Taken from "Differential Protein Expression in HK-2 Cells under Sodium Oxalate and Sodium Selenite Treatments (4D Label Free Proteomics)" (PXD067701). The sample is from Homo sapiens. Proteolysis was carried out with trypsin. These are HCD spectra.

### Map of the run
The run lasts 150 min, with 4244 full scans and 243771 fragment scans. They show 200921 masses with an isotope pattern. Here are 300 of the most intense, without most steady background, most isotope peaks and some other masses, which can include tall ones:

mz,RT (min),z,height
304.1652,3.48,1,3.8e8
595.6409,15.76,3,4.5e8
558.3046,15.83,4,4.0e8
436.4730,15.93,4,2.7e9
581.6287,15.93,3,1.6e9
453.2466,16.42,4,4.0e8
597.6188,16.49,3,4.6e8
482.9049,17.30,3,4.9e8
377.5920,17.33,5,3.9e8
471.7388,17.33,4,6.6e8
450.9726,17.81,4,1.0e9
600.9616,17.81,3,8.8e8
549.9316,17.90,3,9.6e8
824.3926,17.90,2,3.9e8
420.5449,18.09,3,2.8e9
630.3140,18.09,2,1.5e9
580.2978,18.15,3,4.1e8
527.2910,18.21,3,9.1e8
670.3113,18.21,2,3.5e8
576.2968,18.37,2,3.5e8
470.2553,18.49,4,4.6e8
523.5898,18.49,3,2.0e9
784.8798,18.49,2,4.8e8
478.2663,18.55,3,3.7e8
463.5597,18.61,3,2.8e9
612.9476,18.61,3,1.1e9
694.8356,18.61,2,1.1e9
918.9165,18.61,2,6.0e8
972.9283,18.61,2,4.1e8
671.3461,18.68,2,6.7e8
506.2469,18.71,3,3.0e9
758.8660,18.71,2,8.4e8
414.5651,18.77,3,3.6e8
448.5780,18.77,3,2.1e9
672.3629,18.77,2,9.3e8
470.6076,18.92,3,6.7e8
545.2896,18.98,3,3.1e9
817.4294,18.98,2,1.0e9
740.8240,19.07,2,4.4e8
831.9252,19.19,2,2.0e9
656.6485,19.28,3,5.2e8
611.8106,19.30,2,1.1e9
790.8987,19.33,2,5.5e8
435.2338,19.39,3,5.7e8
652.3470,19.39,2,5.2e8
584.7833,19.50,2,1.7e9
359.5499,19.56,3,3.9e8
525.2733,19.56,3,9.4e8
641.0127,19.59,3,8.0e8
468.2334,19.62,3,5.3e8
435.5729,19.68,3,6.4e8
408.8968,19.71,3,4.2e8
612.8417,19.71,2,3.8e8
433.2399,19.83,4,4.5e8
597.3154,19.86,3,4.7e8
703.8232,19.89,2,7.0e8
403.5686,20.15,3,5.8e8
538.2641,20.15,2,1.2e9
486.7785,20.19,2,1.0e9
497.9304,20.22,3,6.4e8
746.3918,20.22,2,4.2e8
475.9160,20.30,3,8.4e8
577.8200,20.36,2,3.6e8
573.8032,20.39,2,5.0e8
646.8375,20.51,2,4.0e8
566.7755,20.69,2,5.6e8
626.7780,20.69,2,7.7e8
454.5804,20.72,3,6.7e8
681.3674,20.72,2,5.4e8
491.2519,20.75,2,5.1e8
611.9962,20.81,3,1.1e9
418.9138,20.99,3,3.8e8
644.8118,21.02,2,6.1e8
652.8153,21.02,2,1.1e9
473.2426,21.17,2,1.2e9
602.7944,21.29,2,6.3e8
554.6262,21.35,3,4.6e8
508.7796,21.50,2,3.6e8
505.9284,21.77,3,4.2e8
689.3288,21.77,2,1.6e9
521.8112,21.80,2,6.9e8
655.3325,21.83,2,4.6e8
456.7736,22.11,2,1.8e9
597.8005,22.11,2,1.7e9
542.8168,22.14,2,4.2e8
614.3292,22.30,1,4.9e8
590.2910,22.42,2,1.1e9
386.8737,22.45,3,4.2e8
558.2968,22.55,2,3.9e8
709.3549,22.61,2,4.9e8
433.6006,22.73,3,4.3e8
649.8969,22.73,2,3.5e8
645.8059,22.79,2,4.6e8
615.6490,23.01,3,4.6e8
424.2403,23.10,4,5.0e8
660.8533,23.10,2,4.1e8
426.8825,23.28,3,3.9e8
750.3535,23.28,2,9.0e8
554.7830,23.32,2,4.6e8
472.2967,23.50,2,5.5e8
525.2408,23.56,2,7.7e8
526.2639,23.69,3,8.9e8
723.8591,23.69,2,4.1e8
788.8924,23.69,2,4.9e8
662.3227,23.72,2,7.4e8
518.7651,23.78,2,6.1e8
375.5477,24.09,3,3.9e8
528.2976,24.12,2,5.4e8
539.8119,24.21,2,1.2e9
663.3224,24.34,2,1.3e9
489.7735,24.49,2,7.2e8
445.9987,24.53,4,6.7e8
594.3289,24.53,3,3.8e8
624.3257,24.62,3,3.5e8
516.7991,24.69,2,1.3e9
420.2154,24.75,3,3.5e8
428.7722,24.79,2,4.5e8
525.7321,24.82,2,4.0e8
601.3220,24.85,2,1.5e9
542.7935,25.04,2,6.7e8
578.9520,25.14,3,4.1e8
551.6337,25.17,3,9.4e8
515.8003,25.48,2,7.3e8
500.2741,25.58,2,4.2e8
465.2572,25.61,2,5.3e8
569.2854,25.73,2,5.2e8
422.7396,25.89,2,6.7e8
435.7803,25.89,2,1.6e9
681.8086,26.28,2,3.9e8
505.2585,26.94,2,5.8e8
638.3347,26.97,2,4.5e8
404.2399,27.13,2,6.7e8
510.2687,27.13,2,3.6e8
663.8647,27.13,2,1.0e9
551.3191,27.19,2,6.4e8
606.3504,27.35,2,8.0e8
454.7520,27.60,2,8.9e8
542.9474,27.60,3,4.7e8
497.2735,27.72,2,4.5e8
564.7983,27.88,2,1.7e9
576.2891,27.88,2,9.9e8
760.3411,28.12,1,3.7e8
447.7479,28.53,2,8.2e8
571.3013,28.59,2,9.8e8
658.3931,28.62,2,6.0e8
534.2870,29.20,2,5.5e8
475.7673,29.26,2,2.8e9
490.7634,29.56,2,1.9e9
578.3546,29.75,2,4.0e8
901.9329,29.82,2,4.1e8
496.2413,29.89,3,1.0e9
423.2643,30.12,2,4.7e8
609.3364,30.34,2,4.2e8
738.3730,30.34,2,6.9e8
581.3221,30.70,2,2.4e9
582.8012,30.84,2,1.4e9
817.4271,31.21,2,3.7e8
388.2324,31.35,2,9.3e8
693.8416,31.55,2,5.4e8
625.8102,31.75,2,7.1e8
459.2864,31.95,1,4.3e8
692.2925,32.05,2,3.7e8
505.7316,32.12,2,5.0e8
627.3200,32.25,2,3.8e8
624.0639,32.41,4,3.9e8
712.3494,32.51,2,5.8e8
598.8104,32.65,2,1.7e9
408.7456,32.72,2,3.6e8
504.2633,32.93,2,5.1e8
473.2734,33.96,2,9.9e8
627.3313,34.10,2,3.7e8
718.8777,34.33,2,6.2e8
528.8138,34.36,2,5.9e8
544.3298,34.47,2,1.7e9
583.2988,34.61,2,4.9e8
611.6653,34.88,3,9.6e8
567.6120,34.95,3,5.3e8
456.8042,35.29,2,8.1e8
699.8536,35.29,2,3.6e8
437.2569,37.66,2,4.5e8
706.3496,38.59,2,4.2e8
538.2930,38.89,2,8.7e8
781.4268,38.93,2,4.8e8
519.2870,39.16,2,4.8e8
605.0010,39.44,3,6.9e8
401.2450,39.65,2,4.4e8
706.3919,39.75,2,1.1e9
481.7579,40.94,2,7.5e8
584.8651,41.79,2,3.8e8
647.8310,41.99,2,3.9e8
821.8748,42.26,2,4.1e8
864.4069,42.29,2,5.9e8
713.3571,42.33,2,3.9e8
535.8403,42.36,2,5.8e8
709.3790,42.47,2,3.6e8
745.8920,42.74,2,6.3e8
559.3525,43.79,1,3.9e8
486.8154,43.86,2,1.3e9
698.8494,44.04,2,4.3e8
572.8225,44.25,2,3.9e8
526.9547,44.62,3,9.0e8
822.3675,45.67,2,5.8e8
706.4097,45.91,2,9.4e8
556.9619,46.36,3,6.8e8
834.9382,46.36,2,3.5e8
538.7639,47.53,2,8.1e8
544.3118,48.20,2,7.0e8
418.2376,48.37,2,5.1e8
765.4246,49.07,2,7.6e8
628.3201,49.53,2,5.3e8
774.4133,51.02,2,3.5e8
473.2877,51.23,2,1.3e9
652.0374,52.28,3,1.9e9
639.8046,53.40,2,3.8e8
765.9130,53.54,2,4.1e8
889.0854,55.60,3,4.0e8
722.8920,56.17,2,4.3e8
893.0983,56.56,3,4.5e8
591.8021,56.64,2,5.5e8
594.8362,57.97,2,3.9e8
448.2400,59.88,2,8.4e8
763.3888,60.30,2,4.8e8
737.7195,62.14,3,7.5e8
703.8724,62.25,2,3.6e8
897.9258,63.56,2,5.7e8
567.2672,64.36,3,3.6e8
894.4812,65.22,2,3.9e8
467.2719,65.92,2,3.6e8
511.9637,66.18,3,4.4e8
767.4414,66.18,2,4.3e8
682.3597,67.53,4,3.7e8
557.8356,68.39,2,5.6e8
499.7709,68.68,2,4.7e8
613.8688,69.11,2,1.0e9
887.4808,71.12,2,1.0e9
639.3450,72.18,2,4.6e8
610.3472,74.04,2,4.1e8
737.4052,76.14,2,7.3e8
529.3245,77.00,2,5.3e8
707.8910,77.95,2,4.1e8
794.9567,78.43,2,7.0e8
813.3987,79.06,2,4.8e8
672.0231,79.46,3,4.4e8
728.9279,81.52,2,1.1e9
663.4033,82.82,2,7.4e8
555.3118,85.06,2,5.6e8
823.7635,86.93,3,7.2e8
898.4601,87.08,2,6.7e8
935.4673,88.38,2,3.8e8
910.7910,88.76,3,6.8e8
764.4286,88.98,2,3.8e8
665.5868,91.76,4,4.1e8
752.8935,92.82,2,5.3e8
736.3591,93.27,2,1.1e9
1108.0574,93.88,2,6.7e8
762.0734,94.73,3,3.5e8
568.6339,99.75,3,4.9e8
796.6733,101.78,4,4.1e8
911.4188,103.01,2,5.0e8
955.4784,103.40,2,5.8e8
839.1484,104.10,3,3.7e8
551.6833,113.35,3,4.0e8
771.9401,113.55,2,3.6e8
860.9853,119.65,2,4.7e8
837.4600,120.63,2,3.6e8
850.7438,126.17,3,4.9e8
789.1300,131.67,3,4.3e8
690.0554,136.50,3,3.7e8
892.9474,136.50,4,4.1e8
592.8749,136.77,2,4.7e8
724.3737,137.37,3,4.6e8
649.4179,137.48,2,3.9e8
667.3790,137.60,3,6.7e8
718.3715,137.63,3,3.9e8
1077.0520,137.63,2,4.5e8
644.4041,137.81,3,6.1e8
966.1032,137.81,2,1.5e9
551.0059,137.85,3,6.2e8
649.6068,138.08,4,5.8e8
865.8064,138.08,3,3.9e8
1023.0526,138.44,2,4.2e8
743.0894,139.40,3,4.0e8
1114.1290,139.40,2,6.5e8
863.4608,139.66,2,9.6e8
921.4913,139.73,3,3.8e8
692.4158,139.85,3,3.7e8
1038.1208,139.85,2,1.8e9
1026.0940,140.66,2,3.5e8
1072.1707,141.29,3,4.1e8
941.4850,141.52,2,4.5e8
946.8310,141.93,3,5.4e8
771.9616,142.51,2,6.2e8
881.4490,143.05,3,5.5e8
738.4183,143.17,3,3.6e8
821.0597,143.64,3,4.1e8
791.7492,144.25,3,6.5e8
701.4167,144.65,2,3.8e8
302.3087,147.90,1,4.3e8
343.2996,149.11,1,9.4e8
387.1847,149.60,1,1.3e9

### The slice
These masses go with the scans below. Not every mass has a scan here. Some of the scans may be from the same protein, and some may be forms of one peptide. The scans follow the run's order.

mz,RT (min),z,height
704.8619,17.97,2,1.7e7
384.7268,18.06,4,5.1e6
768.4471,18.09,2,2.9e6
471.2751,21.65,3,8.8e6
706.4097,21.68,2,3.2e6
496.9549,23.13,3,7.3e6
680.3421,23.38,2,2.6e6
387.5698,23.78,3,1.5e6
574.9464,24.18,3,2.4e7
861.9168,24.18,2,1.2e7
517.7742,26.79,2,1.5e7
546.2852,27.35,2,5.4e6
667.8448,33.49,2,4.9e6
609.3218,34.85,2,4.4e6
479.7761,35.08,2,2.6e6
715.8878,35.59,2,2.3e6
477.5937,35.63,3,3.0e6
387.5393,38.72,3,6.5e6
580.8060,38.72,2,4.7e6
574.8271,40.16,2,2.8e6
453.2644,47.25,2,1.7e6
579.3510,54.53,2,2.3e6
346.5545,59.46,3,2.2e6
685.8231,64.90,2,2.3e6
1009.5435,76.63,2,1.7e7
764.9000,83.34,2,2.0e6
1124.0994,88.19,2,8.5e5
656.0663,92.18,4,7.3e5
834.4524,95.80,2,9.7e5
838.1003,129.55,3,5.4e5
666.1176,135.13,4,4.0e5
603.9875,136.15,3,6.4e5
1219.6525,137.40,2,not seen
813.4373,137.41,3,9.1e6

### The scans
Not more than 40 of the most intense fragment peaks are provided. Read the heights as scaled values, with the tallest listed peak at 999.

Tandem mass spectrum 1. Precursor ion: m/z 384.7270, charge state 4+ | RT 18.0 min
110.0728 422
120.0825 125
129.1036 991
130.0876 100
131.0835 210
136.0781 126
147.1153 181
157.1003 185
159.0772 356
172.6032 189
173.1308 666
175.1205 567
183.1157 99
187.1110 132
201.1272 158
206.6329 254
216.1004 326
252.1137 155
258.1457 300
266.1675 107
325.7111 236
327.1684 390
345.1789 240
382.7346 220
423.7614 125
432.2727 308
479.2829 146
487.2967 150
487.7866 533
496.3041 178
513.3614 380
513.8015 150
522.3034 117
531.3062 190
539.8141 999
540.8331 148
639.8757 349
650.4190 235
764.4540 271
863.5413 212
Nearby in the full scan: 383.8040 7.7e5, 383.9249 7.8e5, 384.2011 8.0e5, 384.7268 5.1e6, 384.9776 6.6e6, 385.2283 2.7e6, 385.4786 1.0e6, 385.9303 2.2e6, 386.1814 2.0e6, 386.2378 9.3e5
Interpreted peaks: 110.0728 [Imm-H], 129.1036 [int GV-CO], 131.0835 [a2], 157.1003 [int GV], 159.0772 [b2], 173.1308 [int SI-CO], 175.1205 [y1], 183.1157 [int SI-H2O], 187.1110 [int VS], 201.1272 [int SI], 216.1004 [int SQ], 252.1137 [int NH], 258.1457 [b3], 325.7111 [y5++], 327.1684 [b4-H2O], 345.1789 [b4], 382.7346 [y6++], 423.7614 [y7-NH3++], 432.2727 [y7++], 487.7866 [y8-NH3++], 496.3041 [y8++], 513.3614 [y4], 531.3062 [y9-NH3++], 539.8141 [y9++], 639.8757 [y11++], 650.4190 [y5], 764.4540 [y6], 863.5413 [y7]
Match: TGVSISQVNHKPLR
Match confidence: near certain, 99%
From: Flotillin-1 (FLOT1, O75955)

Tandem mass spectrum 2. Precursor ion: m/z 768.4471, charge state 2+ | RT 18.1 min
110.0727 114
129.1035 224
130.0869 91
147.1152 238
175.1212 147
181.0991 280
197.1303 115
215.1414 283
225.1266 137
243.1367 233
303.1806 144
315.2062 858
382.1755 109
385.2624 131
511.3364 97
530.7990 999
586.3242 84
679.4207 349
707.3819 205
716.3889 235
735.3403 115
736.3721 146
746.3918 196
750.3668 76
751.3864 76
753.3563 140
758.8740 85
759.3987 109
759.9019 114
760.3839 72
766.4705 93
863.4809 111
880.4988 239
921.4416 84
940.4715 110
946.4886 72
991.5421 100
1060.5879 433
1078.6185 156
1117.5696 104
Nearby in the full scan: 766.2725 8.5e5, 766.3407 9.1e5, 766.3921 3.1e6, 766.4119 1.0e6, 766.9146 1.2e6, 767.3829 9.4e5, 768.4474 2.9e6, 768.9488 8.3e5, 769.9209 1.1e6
Interpreted peaks: 110.0727 [Imm-H], 175.1212 [y1], 385.2624 [y3], 530.7990 [y9-H2O++], 1060.5879 [y9-H2O], 1078.6185 [y9]
Match: TGVSISQVNHKPLR
Match confidence: long shot, 35%
From: Flotillin-1 (FLOT1, O75955), if the peptide is right

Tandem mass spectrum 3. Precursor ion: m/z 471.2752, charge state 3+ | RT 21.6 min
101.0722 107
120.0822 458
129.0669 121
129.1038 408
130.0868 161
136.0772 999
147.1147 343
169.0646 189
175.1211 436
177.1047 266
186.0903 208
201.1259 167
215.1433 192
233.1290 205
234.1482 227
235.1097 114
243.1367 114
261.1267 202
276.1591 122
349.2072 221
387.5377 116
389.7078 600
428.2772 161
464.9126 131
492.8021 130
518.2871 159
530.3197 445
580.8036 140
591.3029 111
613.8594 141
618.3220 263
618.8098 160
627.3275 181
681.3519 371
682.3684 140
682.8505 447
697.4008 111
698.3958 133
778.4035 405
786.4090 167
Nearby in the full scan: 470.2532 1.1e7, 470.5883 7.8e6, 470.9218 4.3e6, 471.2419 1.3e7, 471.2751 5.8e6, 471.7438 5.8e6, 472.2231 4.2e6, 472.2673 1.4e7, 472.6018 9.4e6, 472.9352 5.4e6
Interpreted peaks: 101.0722 [Imm-Q], 129.1038 [y1-H2O], 130.0868 [y1-NH3], 147.1147 [y1], 169.0646 [b2-NH3], 186.0903 [b2], 215.1433 [y4-NH3++], 234.1482 [y2], 428.2772 [y8++], 492.8021 [y9++], 613.8594 [y11++]
Match: GQEIEVRPGIVSK
Match confidence: very likely, 90%
From: Eukaryotic translation initiation factor 2 subunit 3 (EIF2S3, P41091)

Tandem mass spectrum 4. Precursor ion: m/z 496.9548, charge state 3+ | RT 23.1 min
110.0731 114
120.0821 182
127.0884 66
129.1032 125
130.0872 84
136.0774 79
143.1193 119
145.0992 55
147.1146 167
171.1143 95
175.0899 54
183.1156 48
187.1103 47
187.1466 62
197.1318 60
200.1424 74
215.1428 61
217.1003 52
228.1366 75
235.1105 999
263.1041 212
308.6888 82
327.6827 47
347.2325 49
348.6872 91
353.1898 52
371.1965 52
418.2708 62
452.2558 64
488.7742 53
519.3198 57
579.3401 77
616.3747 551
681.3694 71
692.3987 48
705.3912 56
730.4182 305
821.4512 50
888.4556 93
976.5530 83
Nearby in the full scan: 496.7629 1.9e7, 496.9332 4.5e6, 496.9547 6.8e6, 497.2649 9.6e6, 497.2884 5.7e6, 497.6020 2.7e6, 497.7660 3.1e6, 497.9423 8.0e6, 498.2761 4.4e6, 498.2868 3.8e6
Interpreted peaks: 110.0731 [Imm-H], 129.1032 [y1-H2O], 130.0872 [y1-NH3], 145.0992 [a2], 147.1146 [y1], 187.1103 [y2-NH3], 353.1898 [y7++], 488.7742 [y10++], 705.3912 [y7]
Match: ATINIGTIGHVAHGK
Match confidence: toss-up, 45%
From: Eukaryotic translation initiation factor 2 subunit 3 (EIF2S3, P41091) (or a close relative), if the peptide is right

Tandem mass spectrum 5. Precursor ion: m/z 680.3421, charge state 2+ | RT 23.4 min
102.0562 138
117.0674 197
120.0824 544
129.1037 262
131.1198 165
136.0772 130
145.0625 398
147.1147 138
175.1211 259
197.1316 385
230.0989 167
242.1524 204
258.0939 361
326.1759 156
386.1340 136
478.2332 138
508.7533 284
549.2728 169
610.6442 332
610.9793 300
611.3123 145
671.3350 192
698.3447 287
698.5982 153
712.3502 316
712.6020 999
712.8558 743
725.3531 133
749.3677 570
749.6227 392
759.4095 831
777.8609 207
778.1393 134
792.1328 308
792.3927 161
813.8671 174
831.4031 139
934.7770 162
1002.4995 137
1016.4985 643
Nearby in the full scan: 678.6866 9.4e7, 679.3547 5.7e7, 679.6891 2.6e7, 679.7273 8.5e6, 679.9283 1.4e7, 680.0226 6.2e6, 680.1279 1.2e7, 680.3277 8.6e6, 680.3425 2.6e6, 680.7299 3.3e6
Interpreted peaks: 102.0562 [Imm-E], 175.1211 [y1], 197.1316 [b2-H2O], 326.1759 [b3-H2O], 478.2332 [y4], 508.7533 [y9++], 549.2728 [y5], 671.3350 [precursor-H2O++], 759.4095 [y7], 1016.4985 [y9]
Match: LTEPC[+57.0215]PLASESR
Match confidence: very likely, 90%
From: GPI-anchor transamidase component PIGT (PIGT, Q969N2)

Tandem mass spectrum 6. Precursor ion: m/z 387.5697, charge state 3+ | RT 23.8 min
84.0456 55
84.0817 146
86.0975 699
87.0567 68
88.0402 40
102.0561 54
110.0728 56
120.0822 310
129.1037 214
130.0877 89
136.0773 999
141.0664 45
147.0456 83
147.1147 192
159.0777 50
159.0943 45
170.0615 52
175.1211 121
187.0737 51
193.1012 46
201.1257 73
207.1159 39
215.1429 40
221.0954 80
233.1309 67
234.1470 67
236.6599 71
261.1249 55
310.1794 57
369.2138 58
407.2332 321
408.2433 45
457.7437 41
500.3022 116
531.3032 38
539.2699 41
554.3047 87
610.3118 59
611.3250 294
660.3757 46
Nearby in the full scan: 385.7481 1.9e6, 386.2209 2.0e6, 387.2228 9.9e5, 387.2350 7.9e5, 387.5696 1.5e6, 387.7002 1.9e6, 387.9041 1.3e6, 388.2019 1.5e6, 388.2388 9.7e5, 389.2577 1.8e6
Interpreted peaks: 84.0817 [Imm-K-NH3], 86.0975 [Imm-L/I], 87.0567 [Imm-N], 120.0822 [Imm-F], 129.1037 [y1-H2O], 130.0877 [y1-NH3], 147.1147 [y1], 234.1470 [y2], 500.3022 [b4], 531.3032 [y9++]
Match: VRPFLNSISK
Match confidence: toss-up, 60%
From: 26S proteasome non-ATPase regulatory subunit 11 (PSMD11, O00231), if the peptide is right

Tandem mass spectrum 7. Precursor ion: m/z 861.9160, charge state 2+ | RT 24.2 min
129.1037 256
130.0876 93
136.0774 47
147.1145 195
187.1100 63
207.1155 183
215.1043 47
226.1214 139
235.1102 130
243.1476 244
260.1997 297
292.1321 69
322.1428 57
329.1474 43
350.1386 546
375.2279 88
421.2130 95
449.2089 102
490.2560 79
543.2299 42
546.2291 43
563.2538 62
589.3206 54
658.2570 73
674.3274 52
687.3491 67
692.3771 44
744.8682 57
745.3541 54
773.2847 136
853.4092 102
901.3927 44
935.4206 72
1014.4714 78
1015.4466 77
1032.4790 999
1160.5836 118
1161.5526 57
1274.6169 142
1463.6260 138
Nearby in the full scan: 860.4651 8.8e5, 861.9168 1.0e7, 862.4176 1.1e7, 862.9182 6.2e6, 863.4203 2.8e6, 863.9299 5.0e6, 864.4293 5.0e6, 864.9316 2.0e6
Interpreted peaks: 129.1037 [y1-H2O], 130.0876 [y1-NH3], 147.1145 [y1], 187.1100 [int DV-CO], 207.1155 [a2], 215.1043 [int DV], 235.1102 [b2], 243.1476 [int NK], 260.1997 [y2], 322.1428 [a3], 329.1474 [int DVN], 350.1386 [b3], 375.2279 [y3], 421.2130 [a4], 449.2089 [b4], 490.2560 [y4], 543.2299 [int PGC[+57.0215]EV], 546.2291 [b5-NH3], 563.2538 [b5], 589.3206 [y5], 658.2570 [int PGC[+57.0215]EVD], 674.3274 [b6-NH3], 687.3491 [y12++], 744.8682 [y13++], 935.4206 [y8], 1014.4714 [y9-H2O], 1015.4466 [y9-NH3], 1032.4790 [y9], 1160.5836 [y10], 1274.6169 [y11], 1463.6260 [b13]
Match: SFDVNKPGC[+57.0215]EVDDLK
Match confidence: near certain, 99%
From: Eukaryotic translation initiation factor 2 subunit 3 (EIF2S3, P41091) (or a close relative)

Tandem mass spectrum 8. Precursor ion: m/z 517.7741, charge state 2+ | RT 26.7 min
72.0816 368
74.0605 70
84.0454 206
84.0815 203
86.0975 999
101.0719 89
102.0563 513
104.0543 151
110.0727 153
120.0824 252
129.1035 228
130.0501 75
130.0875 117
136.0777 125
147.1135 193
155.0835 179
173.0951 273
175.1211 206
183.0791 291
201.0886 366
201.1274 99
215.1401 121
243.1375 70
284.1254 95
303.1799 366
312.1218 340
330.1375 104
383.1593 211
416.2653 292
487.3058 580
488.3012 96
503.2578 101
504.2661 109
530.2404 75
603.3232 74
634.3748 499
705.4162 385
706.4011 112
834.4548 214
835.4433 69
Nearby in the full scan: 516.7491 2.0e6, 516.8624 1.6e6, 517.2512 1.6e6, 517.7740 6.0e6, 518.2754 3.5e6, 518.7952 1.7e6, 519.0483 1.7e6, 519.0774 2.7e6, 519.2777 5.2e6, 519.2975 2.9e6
Interpreted peaks: 84.0454 [Imm-E-H2O], 86.0975 [Imm-L/I], 102.0563 [a1], 120.0824 [Imm-F], 173.0951 [a2], 175.1211 [y1], 183.0791 [b2-H2O], 201.0886 [b2], 303.1799 [y3], 312.1218 [b3-H2O], 330.1375 [b3], 383.1593 [b4-H2O], 416.2653 [y4], 487.3058 [y5], 634.3748 [y6], 705.4162 [y7], 834.4548 [y8]
Match: EAEAFAIGAR
Match confidence: near certain, 99%
From: Flotillin-1 (FLOT1, O75955)

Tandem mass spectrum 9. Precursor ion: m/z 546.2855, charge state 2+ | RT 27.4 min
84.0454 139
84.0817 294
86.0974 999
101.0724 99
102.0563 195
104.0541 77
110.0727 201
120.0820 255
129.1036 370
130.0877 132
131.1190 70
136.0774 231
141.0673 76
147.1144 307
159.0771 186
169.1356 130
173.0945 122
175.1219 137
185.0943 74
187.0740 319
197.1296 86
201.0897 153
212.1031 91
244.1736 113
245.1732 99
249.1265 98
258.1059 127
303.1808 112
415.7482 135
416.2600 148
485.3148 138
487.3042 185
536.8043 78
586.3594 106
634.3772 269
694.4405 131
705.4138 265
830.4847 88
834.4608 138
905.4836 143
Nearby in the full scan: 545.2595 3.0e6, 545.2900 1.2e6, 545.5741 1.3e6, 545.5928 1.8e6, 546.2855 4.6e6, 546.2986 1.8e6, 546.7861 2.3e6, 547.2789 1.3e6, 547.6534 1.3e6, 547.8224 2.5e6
Compared with scan 8, this peptide measures about 57.02 Da heavier. The peaks in common include that scan's y1, y3, y4, y5, y6, y7 and y8. Moved by the same mass: scan 8's b2 to 258.1059 (b3 here).
Interpreted peaks: 84.0454 [Imm-E-H2O], 86.0974 [Imm-L/I], 102.0563 [Imm-E], 120.0820 [Imm-F], 159.0771 [a2], 173.0945 [int EA-CO], 175.1219 [y1], 187.0740 [b2], 201.0897 [int EA], 258.1059 [b3], 303.1808 [y3], 416.2600 [y4], 487.3042 [y5], 634.3772 [y6], 705.4138 [y7], 834.4608 [y8], 905.4836 [y9]
Match: GEAEAFAIGAR
Match confidence: near certain, 99%
From: Flotillin-1 (FLOT1, O75955)

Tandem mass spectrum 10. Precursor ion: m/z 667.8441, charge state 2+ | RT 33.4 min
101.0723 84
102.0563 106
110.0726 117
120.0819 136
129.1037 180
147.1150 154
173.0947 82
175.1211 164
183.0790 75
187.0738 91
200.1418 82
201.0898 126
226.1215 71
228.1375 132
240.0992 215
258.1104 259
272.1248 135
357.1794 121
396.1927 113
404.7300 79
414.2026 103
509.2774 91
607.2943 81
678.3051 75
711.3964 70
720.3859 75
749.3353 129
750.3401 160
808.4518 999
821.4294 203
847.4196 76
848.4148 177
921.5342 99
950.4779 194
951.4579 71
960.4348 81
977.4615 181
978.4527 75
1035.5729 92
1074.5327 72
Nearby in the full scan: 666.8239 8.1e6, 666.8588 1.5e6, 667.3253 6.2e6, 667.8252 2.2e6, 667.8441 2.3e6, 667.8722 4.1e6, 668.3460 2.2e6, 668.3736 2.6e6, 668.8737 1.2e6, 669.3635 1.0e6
Interpreted peaks: 101.0723 [Imm-Q], 102.0563 [a1], 129.1037 [y1-H2O], 147.1150 [y1], 173.0947 [a2], 183.0790 [b2-H2O], 201.0898 [b2], 272.1248 [b3], 607.2943 [y5], 720.3859 [y6], 821.4294 [y7], 950.4779 [y8]
Match: EAALETIQNMSK
Match confidence: near certain, 99%
From: 26S proteasome non-ATPase regulatory subunit 11 (PSMD11, O00231)

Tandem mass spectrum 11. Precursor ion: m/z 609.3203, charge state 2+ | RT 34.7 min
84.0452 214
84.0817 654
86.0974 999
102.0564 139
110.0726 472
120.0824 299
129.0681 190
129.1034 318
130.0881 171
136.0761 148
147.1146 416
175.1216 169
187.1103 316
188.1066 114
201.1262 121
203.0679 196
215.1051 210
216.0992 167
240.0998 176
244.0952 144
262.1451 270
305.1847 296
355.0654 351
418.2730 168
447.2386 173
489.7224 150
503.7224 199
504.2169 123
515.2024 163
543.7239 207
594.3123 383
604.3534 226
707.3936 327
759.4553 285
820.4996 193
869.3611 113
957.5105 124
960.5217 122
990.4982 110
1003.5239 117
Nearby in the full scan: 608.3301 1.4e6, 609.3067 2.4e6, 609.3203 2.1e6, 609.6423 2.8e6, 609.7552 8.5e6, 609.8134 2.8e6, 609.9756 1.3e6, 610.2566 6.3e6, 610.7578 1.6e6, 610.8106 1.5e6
Interpreted peaks: 84.0452 [Imm-E-H2O], 84.0817 [Imm-K-NH3], 86.0974 [Imm-L/I], 102.0564 [a1], 129.1034 [y1-H2O], 130.0881 [y1-NH3], 147.1146 [y1], 240.0998 [b2-H2O], 305.1847 [y3], 418.2730 [y4], 604.3534 [y5], 960.5217 [y8]
Match: EQDQLWIGTK
Match confidence: near certain, 99%
From: Ubiquitin domain-containing protein UBFD1 (UBFD1, O14562)

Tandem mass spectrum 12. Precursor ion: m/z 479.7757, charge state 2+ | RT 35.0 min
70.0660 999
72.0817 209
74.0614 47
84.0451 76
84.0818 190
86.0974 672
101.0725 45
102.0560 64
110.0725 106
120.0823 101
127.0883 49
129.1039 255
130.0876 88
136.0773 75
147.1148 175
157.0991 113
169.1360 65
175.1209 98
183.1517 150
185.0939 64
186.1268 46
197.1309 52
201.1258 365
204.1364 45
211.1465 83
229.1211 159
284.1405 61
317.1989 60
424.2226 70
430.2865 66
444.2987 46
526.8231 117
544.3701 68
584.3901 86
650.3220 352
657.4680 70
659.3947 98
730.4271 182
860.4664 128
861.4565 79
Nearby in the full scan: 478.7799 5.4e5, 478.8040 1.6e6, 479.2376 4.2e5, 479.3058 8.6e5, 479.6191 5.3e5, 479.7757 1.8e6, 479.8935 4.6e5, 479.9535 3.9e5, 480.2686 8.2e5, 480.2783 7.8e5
Interpreted peaks: 72.0817 [Imm-V], 84.0451 [Imm-Q-NH3], 86.0974 [Imm-L/I], 101.0725 [Imm-Q], 175.1209 [y1], 201.1258 [a2], 229.1211 [b2], 444.2987 [y4], 659.3947 [y6], 730.4271 [y7]
Match: DLASQVGLR
Match confidence: likely, 70%
From: DDRGK domain-containing protein 1 (DDRGK1, Q96HY6), if the peptide is right

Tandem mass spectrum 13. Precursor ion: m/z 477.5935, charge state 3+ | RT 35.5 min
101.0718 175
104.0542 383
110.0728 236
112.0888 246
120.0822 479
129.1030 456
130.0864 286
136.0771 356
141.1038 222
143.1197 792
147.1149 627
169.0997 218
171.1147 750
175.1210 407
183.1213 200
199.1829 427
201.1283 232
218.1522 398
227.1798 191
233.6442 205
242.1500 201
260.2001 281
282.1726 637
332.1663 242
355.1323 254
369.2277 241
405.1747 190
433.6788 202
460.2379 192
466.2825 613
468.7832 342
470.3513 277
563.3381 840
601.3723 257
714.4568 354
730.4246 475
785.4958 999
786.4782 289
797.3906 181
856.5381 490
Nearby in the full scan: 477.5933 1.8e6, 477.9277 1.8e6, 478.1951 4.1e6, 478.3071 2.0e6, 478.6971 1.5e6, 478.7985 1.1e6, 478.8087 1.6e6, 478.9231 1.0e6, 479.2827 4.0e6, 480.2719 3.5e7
Interpreted peaks: 104.0542 [Imm-M], 112.0888 [Imm-R-NH3], 141.1038 [a2], 169.0997 [b2], 175.1210 [y1], 233.6442 [y4++], 282.1726 [y5++], 332.1663 [int LSM], 369.2277 [y3], 466.2825 [y4], 563.3381 [y5], 797.3906 [b8]
Match: APPAELSMAPPPPR
Match confidence: very likely, 90%
From: E3 ubiquitin-protein ligase Hakai (CBLL1, Q75N03)

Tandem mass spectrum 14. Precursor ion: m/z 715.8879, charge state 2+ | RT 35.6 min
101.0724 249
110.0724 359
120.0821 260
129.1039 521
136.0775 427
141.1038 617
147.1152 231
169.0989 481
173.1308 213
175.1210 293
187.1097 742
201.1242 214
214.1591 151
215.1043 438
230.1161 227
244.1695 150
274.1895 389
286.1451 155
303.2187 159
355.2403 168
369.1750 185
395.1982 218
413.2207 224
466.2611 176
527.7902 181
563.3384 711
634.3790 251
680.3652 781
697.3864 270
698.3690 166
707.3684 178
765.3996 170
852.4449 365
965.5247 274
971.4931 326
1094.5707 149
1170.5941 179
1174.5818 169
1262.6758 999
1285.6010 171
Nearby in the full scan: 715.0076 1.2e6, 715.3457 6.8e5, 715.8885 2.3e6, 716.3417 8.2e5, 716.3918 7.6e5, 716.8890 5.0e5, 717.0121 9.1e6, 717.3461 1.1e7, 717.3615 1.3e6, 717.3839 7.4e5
The same neutral mass as scan 13, in a different charge state and at about the same time. The peaks in common include scan 13's b2, y1 and y5.
Interpreted peaks: 141.1038 [a2], 169.0989 [b2], 173.1308 [int LS-CO], 175.1210 [y1], 201.1242 [int LS], 395.1982 [int PPAE], 563.3384 [y5], 634.3790 [y6], 680.3652 [y13++], 707.3684 [precursor-NH3++], 765.3996 [y7], 852.4449 [y8], 965.5247 [y9], 1094.5707 [y10], 1262.6758 [y12]
Match: APPAELSMAPPPPR
Match confidence: near certain, 99%
From: E3 ubiquitin-protein ligase Hakai (CBLL1, Q75N03)

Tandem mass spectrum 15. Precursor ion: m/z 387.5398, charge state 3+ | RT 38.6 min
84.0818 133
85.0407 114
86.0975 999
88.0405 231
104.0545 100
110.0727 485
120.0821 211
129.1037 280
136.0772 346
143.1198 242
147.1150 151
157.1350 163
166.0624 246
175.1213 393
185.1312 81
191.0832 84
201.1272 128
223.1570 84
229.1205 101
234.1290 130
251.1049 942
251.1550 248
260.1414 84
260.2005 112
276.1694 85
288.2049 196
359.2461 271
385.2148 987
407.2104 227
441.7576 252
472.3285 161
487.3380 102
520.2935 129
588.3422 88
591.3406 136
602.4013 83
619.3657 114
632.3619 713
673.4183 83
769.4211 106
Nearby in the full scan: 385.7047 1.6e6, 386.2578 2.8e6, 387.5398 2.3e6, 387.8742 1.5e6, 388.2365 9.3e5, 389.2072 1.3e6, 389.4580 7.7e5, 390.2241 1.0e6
Interpreted peaks: 86.0975 [Imm-L/I], 88.0405 [a1], 110.0727 [Imm-H], 136.0772 [Imm-Y], 157.1350 [int LA-CO], 175.1213 [y1], 185.1312 [int LA], 223.1570 [int IH-CO], 251.1049 [a2], 251.1550 [int IH], 288.2049 [y2], 359.2461 [y3], 385.2148 [y6++], 441.7576 [y7++], 472.3285 [y4], 632.3619 [y5], 769.4211 [y6]
Match: DYIHC[+57.0215]LALR
Match confidence: near certain, 99%
From: THO complex subunit 6 (THOC6, Q86W42)

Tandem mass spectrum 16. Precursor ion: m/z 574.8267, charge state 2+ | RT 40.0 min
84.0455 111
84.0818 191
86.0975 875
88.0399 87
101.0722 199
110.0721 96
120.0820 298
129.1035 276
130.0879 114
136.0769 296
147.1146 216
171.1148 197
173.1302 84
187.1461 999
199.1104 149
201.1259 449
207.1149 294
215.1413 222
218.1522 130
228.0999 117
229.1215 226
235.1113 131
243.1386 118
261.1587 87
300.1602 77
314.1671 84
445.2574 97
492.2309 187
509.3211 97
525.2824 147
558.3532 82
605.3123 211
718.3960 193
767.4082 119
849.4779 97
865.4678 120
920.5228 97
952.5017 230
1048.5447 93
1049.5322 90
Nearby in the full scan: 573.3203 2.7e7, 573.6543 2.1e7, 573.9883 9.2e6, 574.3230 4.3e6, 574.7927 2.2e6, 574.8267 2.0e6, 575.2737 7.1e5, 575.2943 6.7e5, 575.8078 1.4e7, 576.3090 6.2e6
Interpreted peaks: 84.0455 [Imm-Q-NH3], 84.0818 [Imm-K-NH3], 86.0975 [Imm-L/I], 88.0399 [a1], 101.0722 [Imm-Q], 129.1035 [y1-H2O], 130.0879 [y1-NH3], 136.0769 [Imm-Y], 147.1146 [y1], 201.1259 [a2], 218.1522 [y2], 229.1215 [b2], 300.1602 [b3], 558.3532 [y5], 849.4779 [y7], 920.5228 [y8]
Match: DLAYQLQVAK
Match confidence: near certain, 99%
From: Flotillin-1 (FLOT1, O75955)

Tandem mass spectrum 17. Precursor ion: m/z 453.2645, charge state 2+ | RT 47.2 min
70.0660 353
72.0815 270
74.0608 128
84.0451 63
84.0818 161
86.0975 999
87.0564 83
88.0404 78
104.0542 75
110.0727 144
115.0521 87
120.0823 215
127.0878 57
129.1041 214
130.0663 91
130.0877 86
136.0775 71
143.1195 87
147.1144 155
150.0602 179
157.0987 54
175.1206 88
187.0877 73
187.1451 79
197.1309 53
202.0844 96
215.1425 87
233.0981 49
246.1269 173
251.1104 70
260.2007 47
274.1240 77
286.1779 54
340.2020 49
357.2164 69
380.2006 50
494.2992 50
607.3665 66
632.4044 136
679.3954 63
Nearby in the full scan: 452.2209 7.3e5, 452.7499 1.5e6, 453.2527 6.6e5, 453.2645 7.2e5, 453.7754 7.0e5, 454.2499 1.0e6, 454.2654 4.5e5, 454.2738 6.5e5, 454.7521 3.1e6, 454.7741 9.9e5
Interpreted peaks: no ion series assigned
Match: no peptide assigned

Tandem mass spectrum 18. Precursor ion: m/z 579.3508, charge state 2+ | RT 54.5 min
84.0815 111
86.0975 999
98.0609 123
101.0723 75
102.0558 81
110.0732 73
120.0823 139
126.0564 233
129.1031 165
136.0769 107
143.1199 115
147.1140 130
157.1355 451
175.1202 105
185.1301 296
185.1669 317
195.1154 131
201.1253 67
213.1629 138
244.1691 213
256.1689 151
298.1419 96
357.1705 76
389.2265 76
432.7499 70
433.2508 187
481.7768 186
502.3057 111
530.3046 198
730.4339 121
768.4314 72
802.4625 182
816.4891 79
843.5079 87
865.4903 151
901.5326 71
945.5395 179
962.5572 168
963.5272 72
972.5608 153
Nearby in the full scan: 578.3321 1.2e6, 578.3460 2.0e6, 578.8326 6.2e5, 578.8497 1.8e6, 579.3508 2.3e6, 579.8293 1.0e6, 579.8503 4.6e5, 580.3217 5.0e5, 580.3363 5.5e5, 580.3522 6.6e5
Interpreted peaks: 84.0815 [Imm-K-NH3], 86.0975 [Imm-L/I], 101.0723 [Imm-Q], 102.0558 [Imm-E], 129.1031 [y1-H2O], 147.1140 [y1], 185.1669 [a2], 213.1629 [b2], 816.4891 [y7], 945.5395 [y8]
Match: LVEVQLLESK
Match confidence: toss-up, 40%
From: 26S proteasome non-ATPase regulatory subunit 11 (PSMD11, O00231), if the peptide is right

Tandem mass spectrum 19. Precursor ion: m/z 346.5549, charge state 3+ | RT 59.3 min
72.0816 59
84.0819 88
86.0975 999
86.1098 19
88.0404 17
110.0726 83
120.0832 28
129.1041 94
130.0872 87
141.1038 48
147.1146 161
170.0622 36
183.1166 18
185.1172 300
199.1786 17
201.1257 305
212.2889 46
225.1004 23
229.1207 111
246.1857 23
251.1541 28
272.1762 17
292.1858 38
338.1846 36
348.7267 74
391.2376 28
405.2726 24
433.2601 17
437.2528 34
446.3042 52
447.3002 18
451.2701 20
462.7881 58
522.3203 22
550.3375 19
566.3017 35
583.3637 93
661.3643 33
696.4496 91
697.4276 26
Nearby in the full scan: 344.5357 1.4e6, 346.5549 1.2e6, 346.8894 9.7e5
Interpreted peaks: 72.0816 [Imm-V], 84.0819 [Imm-K-NH3], 86.0975 [Imm-L/I], 88.0404 [Imm-D], 110.0726 [Imm-H], 129.1041 [y1-H2O], 130.0872 [y1-NH3], 147.1146 [y1], 201.1257 [a2], 225.1004 [int HS], 229.1207 [b2], 246.1857 [y2], 251.1541 [int LH], 292.1858 [y5++], 338.1846 [int LHS], 348.7267 [y6++], 405.2726 [y7++], 446.3042 [y4], 451.2701 [int ILHS], 462.7881 [y8++], 583.3637 [y5], 696.4496 [y6]
Match: IDILHSIVK
Match confidence: near certain, 99%
From: 26S proteasome non-ATPase regulatory subunit 11 (PSMD11, O00231)

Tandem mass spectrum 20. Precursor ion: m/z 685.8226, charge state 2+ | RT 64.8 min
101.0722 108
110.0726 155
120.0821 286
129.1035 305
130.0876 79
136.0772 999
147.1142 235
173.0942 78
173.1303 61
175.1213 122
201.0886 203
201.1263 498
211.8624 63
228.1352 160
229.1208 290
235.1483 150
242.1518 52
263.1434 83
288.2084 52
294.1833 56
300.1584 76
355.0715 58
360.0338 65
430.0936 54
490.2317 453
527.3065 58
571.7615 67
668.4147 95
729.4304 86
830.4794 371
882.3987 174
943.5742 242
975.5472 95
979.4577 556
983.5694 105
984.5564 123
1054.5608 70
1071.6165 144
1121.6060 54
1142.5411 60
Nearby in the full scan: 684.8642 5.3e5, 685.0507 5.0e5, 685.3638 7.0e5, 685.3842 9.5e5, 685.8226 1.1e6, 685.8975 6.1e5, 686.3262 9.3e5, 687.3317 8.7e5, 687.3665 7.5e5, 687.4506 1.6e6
Interpreted peaks: 120.0821 [Imm-F], 129.1035 [y1-H2O], 130.0876 [y1-NH3], 136.0772 [Imm-Y], 147.1142 [y1], 201.1263 [a2], 229.1208 [b2], 294.1833 [y2], 490.2317 [y8++], 571.7615 [y9++], 882.3987 [y7], 979.4577 [y8]
Match: DIYPGNC[+57.0215]WAFK
Match confidence: near certain, 99%
From: SUN domain-containing protein 1 (SUN1, O94901)

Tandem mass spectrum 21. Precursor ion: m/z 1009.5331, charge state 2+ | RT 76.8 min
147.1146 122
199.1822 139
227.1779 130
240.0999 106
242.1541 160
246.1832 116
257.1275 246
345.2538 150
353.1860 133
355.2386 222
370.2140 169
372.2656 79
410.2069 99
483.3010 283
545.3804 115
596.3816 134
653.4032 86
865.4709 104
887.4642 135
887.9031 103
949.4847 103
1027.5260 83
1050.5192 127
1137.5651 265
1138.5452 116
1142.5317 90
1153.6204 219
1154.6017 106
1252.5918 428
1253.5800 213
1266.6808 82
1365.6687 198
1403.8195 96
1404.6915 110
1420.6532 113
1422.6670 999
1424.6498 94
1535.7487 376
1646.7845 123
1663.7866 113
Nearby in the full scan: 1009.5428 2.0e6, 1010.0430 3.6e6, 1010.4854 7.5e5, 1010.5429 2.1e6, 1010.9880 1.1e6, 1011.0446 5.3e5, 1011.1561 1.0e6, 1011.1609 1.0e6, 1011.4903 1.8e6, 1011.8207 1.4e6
Interpreted peaks: 147.1146 [y1], 199.1822 [a2], 227.1779 [b2], 242.1541 [int LQ], 246.1832 [y2], 257.1275 [int QQ], 345.2538 [y3], 355.2386 [b3], 370.2140 [int LQQ], 483.3010 [b4], 545.3804 [y5], 596.3816 [b5], 653.4032 [b6], 887.4642 [y16-H2O++], 949.4847 [y8], 1050.5192 [y9], 1137.5651 [y10], 1252.5918 [y11], 1365.6687 [y12], 1404.6915 [y13-H2O], 1422.6670 [y13], 1646.7845 [y15-NH3]
Match: ILQQLGLDSTC[+57.0215]EDSIVVK
Match confidence: very likely, 90%
From: Hexokinase HKDC1 (HKDC1, Q2TB90)

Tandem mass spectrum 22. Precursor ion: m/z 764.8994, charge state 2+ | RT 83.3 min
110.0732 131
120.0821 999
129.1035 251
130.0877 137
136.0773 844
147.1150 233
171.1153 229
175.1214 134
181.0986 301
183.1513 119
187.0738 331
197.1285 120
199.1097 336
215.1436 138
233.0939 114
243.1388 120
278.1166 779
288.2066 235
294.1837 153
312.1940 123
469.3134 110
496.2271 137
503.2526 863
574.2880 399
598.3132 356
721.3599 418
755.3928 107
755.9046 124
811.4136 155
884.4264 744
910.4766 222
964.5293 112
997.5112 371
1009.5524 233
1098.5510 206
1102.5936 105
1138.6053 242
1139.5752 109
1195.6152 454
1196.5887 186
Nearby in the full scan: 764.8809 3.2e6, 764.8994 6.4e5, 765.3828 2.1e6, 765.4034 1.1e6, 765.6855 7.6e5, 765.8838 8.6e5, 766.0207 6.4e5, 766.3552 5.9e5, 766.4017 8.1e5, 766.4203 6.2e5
Interpreted peaks: 129.1035 [y1-H2O], 130.0877 [y1-NH3], 136.0773 [Imm-Y], 147.1150 [y1], 278.1166 [b2], 811.4136 [y6], 910.4766 [y7], 1009.5524 [y8], 1138.6053 [y9]
Match: YNIEVVC[+57.0215]EYIVK
Match confidence: very likely, 90%
From: Eukaryotic translation initiation factor 2 subunit 3 (EIF2S3, P41091) (or a close relative)

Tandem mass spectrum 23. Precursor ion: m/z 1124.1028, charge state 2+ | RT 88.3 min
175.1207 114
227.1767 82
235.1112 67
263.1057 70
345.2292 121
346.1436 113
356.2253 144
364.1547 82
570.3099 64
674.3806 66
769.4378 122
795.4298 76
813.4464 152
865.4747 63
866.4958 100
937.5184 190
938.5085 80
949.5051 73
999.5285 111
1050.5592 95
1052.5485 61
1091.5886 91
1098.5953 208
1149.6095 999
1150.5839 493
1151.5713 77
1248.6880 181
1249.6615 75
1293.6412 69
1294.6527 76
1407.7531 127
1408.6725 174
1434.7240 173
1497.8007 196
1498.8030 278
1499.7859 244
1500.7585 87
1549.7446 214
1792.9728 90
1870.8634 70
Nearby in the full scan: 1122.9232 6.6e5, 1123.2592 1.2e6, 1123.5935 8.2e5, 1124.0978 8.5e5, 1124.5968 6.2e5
Interpreted peaks: 175.1207 [y1], 227.1767 [b2], 356.2253 [b3], 570.3099 [b5], 795.4298 [y7], 813.4464 [b7], 866.4958 [y8], 937.5184 [y9], 999.5285 [b8], 1052.5485 [y10], 1098.5953 [b9], 1149.6095 [y11], 1248.6880 [y12], 1293.6412 [b11-NH3], 1294.6527 [b11-NH3 M+1], 1434.7240 [y13], 1549.7446 [y14]
Match: LIEVDKDWVPDAAGTSLYVR
Match confidence: near certain, 99%
From: Branched-chain-amino-acid aminotransferase, mitochondrial (BCAT2, O15382)

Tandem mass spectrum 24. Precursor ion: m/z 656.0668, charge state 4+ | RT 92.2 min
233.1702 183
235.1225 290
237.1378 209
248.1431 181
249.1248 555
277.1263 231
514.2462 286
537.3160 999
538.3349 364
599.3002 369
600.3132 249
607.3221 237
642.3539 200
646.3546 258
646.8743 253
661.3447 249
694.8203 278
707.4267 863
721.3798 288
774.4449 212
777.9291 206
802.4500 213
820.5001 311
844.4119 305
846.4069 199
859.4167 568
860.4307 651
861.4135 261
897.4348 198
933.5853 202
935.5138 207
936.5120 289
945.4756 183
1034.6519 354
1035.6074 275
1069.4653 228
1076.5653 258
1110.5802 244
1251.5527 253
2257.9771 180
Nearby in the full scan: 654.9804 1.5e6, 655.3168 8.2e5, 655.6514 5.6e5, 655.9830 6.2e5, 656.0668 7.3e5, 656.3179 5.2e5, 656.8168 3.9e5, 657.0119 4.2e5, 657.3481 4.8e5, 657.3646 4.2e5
Interpreted peaks: 237.1378 [b2], 514.2462 [b4], 846.4069 [y14++]
Match: VHNYMSPTFC[+57.0215]DHC[+57.0215]GSLLWGLVK
Match confidence: toss-up, 60%
From: Protein kinase C delta type (PRKCD, Q05655), if the peptide is right

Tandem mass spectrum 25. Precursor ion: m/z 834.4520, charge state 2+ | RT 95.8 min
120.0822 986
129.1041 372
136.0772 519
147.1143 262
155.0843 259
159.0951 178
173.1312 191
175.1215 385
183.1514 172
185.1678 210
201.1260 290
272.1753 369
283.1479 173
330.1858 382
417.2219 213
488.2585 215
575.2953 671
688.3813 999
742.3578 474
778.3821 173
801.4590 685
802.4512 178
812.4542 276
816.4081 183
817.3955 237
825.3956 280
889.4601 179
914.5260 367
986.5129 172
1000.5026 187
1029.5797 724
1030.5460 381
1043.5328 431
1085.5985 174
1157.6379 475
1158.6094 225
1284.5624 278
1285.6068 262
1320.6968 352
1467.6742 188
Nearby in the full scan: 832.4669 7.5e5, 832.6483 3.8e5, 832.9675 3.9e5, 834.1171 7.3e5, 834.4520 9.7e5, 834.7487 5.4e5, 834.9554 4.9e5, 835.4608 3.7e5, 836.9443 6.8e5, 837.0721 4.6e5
Interpreted peaks: 120.0822 [Imm-F], 136.0772 [Imm-Y], 173.1312 [a2], 175.1215 [y1], 201.1260 [b2], 330.1858 [b3-H2O], 417.2219 [y4], 488.2585 [y5], 575.2953 [y6], 688.3813 [y7], 801.4590 [y8], 914.5260 [y9], 1029.5797 [y10], 1157.6379 [y11], 1320.6968 [y12]
Match: VTFYQDLILSAGQGR
Match confidence: near certain, 99%
From: THO complex subunit 6 (THOC6, Q86W42)

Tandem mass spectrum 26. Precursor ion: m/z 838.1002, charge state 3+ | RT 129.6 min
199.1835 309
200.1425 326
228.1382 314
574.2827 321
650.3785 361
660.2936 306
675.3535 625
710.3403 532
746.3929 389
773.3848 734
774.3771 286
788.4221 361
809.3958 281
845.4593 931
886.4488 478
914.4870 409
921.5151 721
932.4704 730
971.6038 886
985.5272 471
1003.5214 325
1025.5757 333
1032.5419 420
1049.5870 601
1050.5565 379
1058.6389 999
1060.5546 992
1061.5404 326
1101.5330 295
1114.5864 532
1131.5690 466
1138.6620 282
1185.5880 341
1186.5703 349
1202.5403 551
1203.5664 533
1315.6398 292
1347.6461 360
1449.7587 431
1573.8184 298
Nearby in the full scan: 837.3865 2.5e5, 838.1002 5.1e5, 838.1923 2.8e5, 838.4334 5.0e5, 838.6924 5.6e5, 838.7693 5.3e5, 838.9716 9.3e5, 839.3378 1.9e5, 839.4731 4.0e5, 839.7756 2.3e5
Interpreted peaks: 675.3535 [y6], 710.3403 [b7], 788.4221 [y7], 809.3958 [b8], 845.4593 [y8], 914.4870 [y9-H2O], 932.4704 [y9], 1003.5214 [y10], 1060.5546 [y11], 1131.5690 [y12], 1347.6461 [y14]
Match: [-17.0265]-QLPTSEAVVSAVSEAGASGITEAQAR
Match confidence: very likely, 90%
From: SUN domain-containing protein 1 (SUN1, O94901)

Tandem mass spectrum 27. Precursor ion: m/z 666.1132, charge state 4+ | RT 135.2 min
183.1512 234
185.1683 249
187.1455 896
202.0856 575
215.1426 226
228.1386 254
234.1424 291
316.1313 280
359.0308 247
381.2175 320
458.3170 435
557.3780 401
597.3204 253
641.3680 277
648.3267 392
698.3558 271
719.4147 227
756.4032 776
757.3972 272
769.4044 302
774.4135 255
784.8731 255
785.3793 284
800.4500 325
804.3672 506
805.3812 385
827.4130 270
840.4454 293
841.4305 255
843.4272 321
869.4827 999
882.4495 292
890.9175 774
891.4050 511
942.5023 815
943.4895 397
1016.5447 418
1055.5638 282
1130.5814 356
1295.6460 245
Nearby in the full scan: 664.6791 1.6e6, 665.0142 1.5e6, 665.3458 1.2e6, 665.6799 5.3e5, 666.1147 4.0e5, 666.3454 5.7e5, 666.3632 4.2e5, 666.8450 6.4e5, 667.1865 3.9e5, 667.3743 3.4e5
Interpreted peaks: 597.3204 [y4], 648.3267 [y12++], 698.3558 [y5], 769.4044 [y6], 840.4454 [y7], 843.4272 [b7], 942.5023 [b8], 1055.5638 [b9], 1295.6460 [y12]
Match: DSLREELVITPLPSGDVAATFQFR
Match confidence: very likely, 90%
From: GPI-anchor transamidase component PIGT (PIGT, Q969N2)

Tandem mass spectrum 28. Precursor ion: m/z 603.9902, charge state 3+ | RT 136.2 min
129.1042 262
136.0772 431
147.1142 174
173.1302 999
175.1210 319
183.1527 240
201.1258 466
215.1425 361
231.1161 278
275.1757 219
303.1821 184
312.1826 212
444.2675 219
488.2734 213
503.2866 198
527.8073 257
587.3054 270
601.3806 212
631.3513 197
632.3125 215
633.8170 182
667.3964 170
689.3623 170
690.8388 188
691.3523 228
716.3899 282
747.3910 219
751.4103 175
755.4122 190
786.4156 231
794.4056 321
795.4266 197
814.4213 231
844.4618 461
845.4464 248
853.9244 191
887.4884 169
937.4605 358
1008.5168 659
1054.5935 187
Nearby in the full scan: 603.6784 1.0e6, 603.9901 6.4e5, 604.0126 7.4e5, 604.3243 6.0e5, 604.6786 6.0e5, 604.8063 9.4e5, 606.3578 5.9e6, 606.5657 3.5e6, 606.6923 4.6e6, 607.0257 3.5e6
Interpreted peaks: 136.0772 [Imm-Y], 147.1142 [y1], 183.1527 [a2], 275.1757 [y3], 631.3513 [y6], 794.4056 [y7]
Match: LPEEYLSAIYNEIAGK
Match confidence: toss-up, 60%
From: Brefeldin A-inhibited guanine nucleotide-exchange protein 1 (ARFGEF1, Q9Y6D6), if the peptide is right

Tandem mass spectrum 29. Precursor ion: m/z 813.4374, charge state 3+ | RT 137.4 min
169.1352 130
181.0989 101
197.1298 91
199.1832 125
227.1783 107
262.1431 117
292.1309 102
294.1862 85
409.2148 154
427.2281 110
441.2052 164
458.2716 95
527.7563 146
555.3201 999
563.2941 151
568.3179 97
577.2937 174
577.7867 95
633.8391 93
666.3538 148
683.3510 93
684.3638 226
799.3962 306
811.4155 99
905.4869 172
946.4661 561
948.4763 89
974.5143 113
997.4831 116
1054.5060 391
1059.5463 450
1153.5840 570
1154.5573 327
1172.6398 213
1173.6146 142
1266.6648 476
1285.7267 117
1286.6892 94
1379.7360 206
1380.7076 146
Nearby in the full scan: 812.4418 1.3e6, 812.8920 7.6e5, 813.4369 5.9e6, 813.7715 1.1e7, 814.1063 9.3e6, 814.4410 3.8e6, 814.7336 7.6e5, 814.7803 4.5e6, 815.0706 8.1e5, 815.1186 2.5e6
Interpreted peaks: 169.1352 [int PV-CO], 197.1298 [int PV], 199.1832 [int IL-CO], 227.1783 [int IL], 262.1431 [y2], 294.1862 [int PPV], 409.2148 [int PPVD], 458.2716 [y4], 527.7563 [b10++], 555.3201 [y5], 568.3179 [b5], 577.2937 [b11++], 633.8391 [b12++], 666.3538 [y6-H2O], 683.3510 [b6], 684.3638 [y6], 799.3962 [y7], 811.4155 [b7], 946.4661 [y8], 997.4831 [b9], 1054.5060 [b10], 1059.5463 [y9], 1153.5840 [b11], 1172.6398 [y10], 1266.6648 [b12], 1285.7267 [y11], 1379.7360 [b13]
Match: FHGILDQGEGVLIIFDEPPVDK
Match confidence: near certain, 99%
From: 26S proteasome non-ATPase regulatory subunit 11 (PSMD11, O00231)

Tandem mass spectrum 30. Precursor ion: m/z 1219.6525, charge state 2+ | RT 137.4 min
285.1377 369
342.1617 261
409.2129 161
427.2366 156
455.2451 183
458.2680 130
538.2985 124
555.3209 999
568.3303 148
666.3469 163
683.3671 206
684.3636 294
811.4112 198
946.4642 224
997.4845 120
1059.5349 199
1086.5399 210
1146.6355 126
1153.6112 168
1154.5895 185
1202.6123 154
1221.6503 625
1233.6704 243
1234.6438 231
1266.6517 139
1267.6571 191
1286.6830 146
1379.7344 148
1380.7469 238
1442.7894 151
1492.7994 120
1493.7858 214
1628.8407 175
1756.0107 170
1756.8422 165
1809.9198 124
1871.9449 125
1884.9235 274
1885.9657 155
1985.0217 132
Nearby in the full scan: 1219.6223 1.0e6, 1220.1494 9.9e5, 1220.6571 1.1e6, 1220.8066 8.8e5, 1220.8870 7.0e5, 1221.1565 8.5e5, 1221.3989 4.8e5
The same neutral mass as scan 29, in a different charge state and at about the same time. Recurring here: that scan's b9, b12, b13, y4, y5, y6, y8 and y9.
Interpreted peaks: 285.1377 [b2], 342.1617 [b3], 409.2129 [int PPVD], 455.2451 [b4], 458.2680 [y4], 538.2985 [y5-NH3], 555.3209 [y5], 568.3303 [b5], 666.3469 [y6-H2O], 683.3671 [b6], 684.3636 [y6], 811.4112 [b7], 946.4642 [y8], 997.4845 [b9], 1059.5349 [y9], 1266.6517 [b12], 1267.6571 [b12 M+1], 1379.7344 [b13], 1380.7469 [b13 M+1], 1492.7994 [b14]
Match: FHGILDQGEGVLIIFDEPPVDK
Match confidence: near certain, 99%
From: 26S proteasome non-ATPase regulatory subunit 11 (PSMD11, O00231)

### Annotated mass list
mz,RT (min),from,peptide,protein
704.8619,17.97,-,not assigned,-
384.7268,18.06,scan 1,TGVSISQVNHKPLR,FLOT1
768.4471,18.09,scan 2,TGVSISQVNHKPLR (only a guess),"FLOT1, if the peptide is right"
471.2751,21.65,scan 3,GQEIEVRPGIVSK,EIF2S3
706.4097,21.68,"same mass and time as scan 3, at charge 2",GQEIEVRPGIVSK,EIF2S3
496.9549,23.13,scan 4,ATINIGTIGHVAHGK (only a guess),"EIF2S3 (or a close relative), if the peptide is right"
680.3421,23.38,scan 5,LTEPC[+57.0215]PLASESR,PIGT
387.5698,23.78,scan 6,VRPFLNSISK (uncertain),"PSMD11, if the peptide is right"
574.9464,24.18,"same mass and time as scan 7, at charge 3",SFDVNKPGC[+57.0215]EVDDLK,EIF2S3 (or a close relative)
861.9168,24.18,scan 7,SFDVNKPGC[+57.0215]EVDDLK,EIF2S3 (or a close relative)
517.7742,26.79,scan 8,EAEAFAIGAR,FLOT1
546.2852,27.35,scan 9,GEAEAFAIGAR,FLOT1
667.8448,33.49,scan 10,EAALETIQNMSK,PSMD11
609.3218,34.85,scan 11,EQDQLWIGTK,UBFD1
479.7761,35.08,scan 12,DLASQVGLR (uncertain),"DDRGK1, if the peptide is right"
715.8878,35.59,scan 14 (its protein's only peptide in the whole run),APPAELSMAPPPPR,CBLL1 (rests on one peptide)
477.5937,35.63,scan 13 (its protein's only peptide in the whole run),APPAELSMAPPPPR,CBLL1 (rests on one peptide)
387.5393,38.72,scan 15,DYIHC[+57.0215]LALR,THOC6
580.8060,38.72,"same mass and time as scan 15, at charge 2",DYIHC[+57.0215]LALR,THOC6
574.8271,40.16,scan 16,DLAYQLQVAK,FLOT1
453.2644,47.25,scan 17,not assigned,-
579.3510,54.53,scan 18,LVEVQLLESK (only a guess),"PSMD11, if the peptide is right"
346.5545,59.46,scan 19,IDILHSIVK,PSMD11
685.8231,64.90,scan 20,DIYPGNC[+57.0215]WAFK,SUN1
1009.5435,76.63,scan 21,ILQQLGLDSTC[+57.0215]EDSIVVK,HKDC1
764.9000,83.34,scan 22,YNIEVVC[+57.0215]EYIVK,EIF2S3 (or a close relative)
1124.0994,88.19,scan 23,LIEVDKDWVPDAAGTSLYVR,BCAT2
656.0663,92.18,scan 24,VHNYMSPTFC[+57.0215]DHC[+57.0215]GSLLWGLVK (uncertain),"PRKCD, if the peptide is right"
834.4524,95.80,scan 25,VTFYQDLILSAGQGR,THOC6
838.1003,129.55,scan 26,[-17.0265]-QLPTSEAVVSAVSEAGASGITEAQAR,SUN1
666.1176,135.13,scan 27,DSLREELVITPLPSGDVAATFQFR,PIGT
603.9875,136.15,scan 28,LPEEYLSAIYNEIAGK (uncertain),"ARFGEF1, if the peptide is right"
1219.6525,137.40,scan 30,FHGILDQGEGVLIIFDEPPVDK,PSMD11
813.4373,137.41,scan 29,FHGILDQGEGVLIIFDEPPVDK,PSMD11

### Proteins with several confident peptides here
- Scans 1, 8, 9 and 16: 4 peptides of Flotillin-1 (FLOT1, O75955). These scans cover residues 235-244, 320-330 and 412-425 of its 427 residues. Scan 2 may belong here too.
- Scans 3, 7 and 22: 3 peptides of Eukaryotic translation initiation factor 2 subunit 3 (EIF2S3, P41091). These scans cover residues 230-241, 261-275 and 291-303 of its 472 residues. 2 of the peptides could also come from a close relative. Scan 4 may belong here too.
- Scans 5 and 27: 2 peptides of GPI-anchor transamidase component PIGT (PIGT, Q969N2). These scans cover residues 28-51 and 268-279 of its 578 residues.
- Scans 10, 19, 29 and 30: 3 peptides of 26S proteasome non-ATPase regulatory subunit 11 (PSMD11, O00231). These scans cover residues 24-32, 374-395 and 398-409 of its 422 residues. Scans 6 and 18 may belong here too.
- Scans 15 and 25: 2 peptides of THO complex subunit 6 (THOC6, Q86W42). These scans cover residues 169-177 and 264-278 of its 341 residues.
- Scans 20 and 26: 2 peptides of SUN domain-containing protein 1 (SUN1, O94901). These scans cover residues 571-596 and 662-672 of its 785 residues.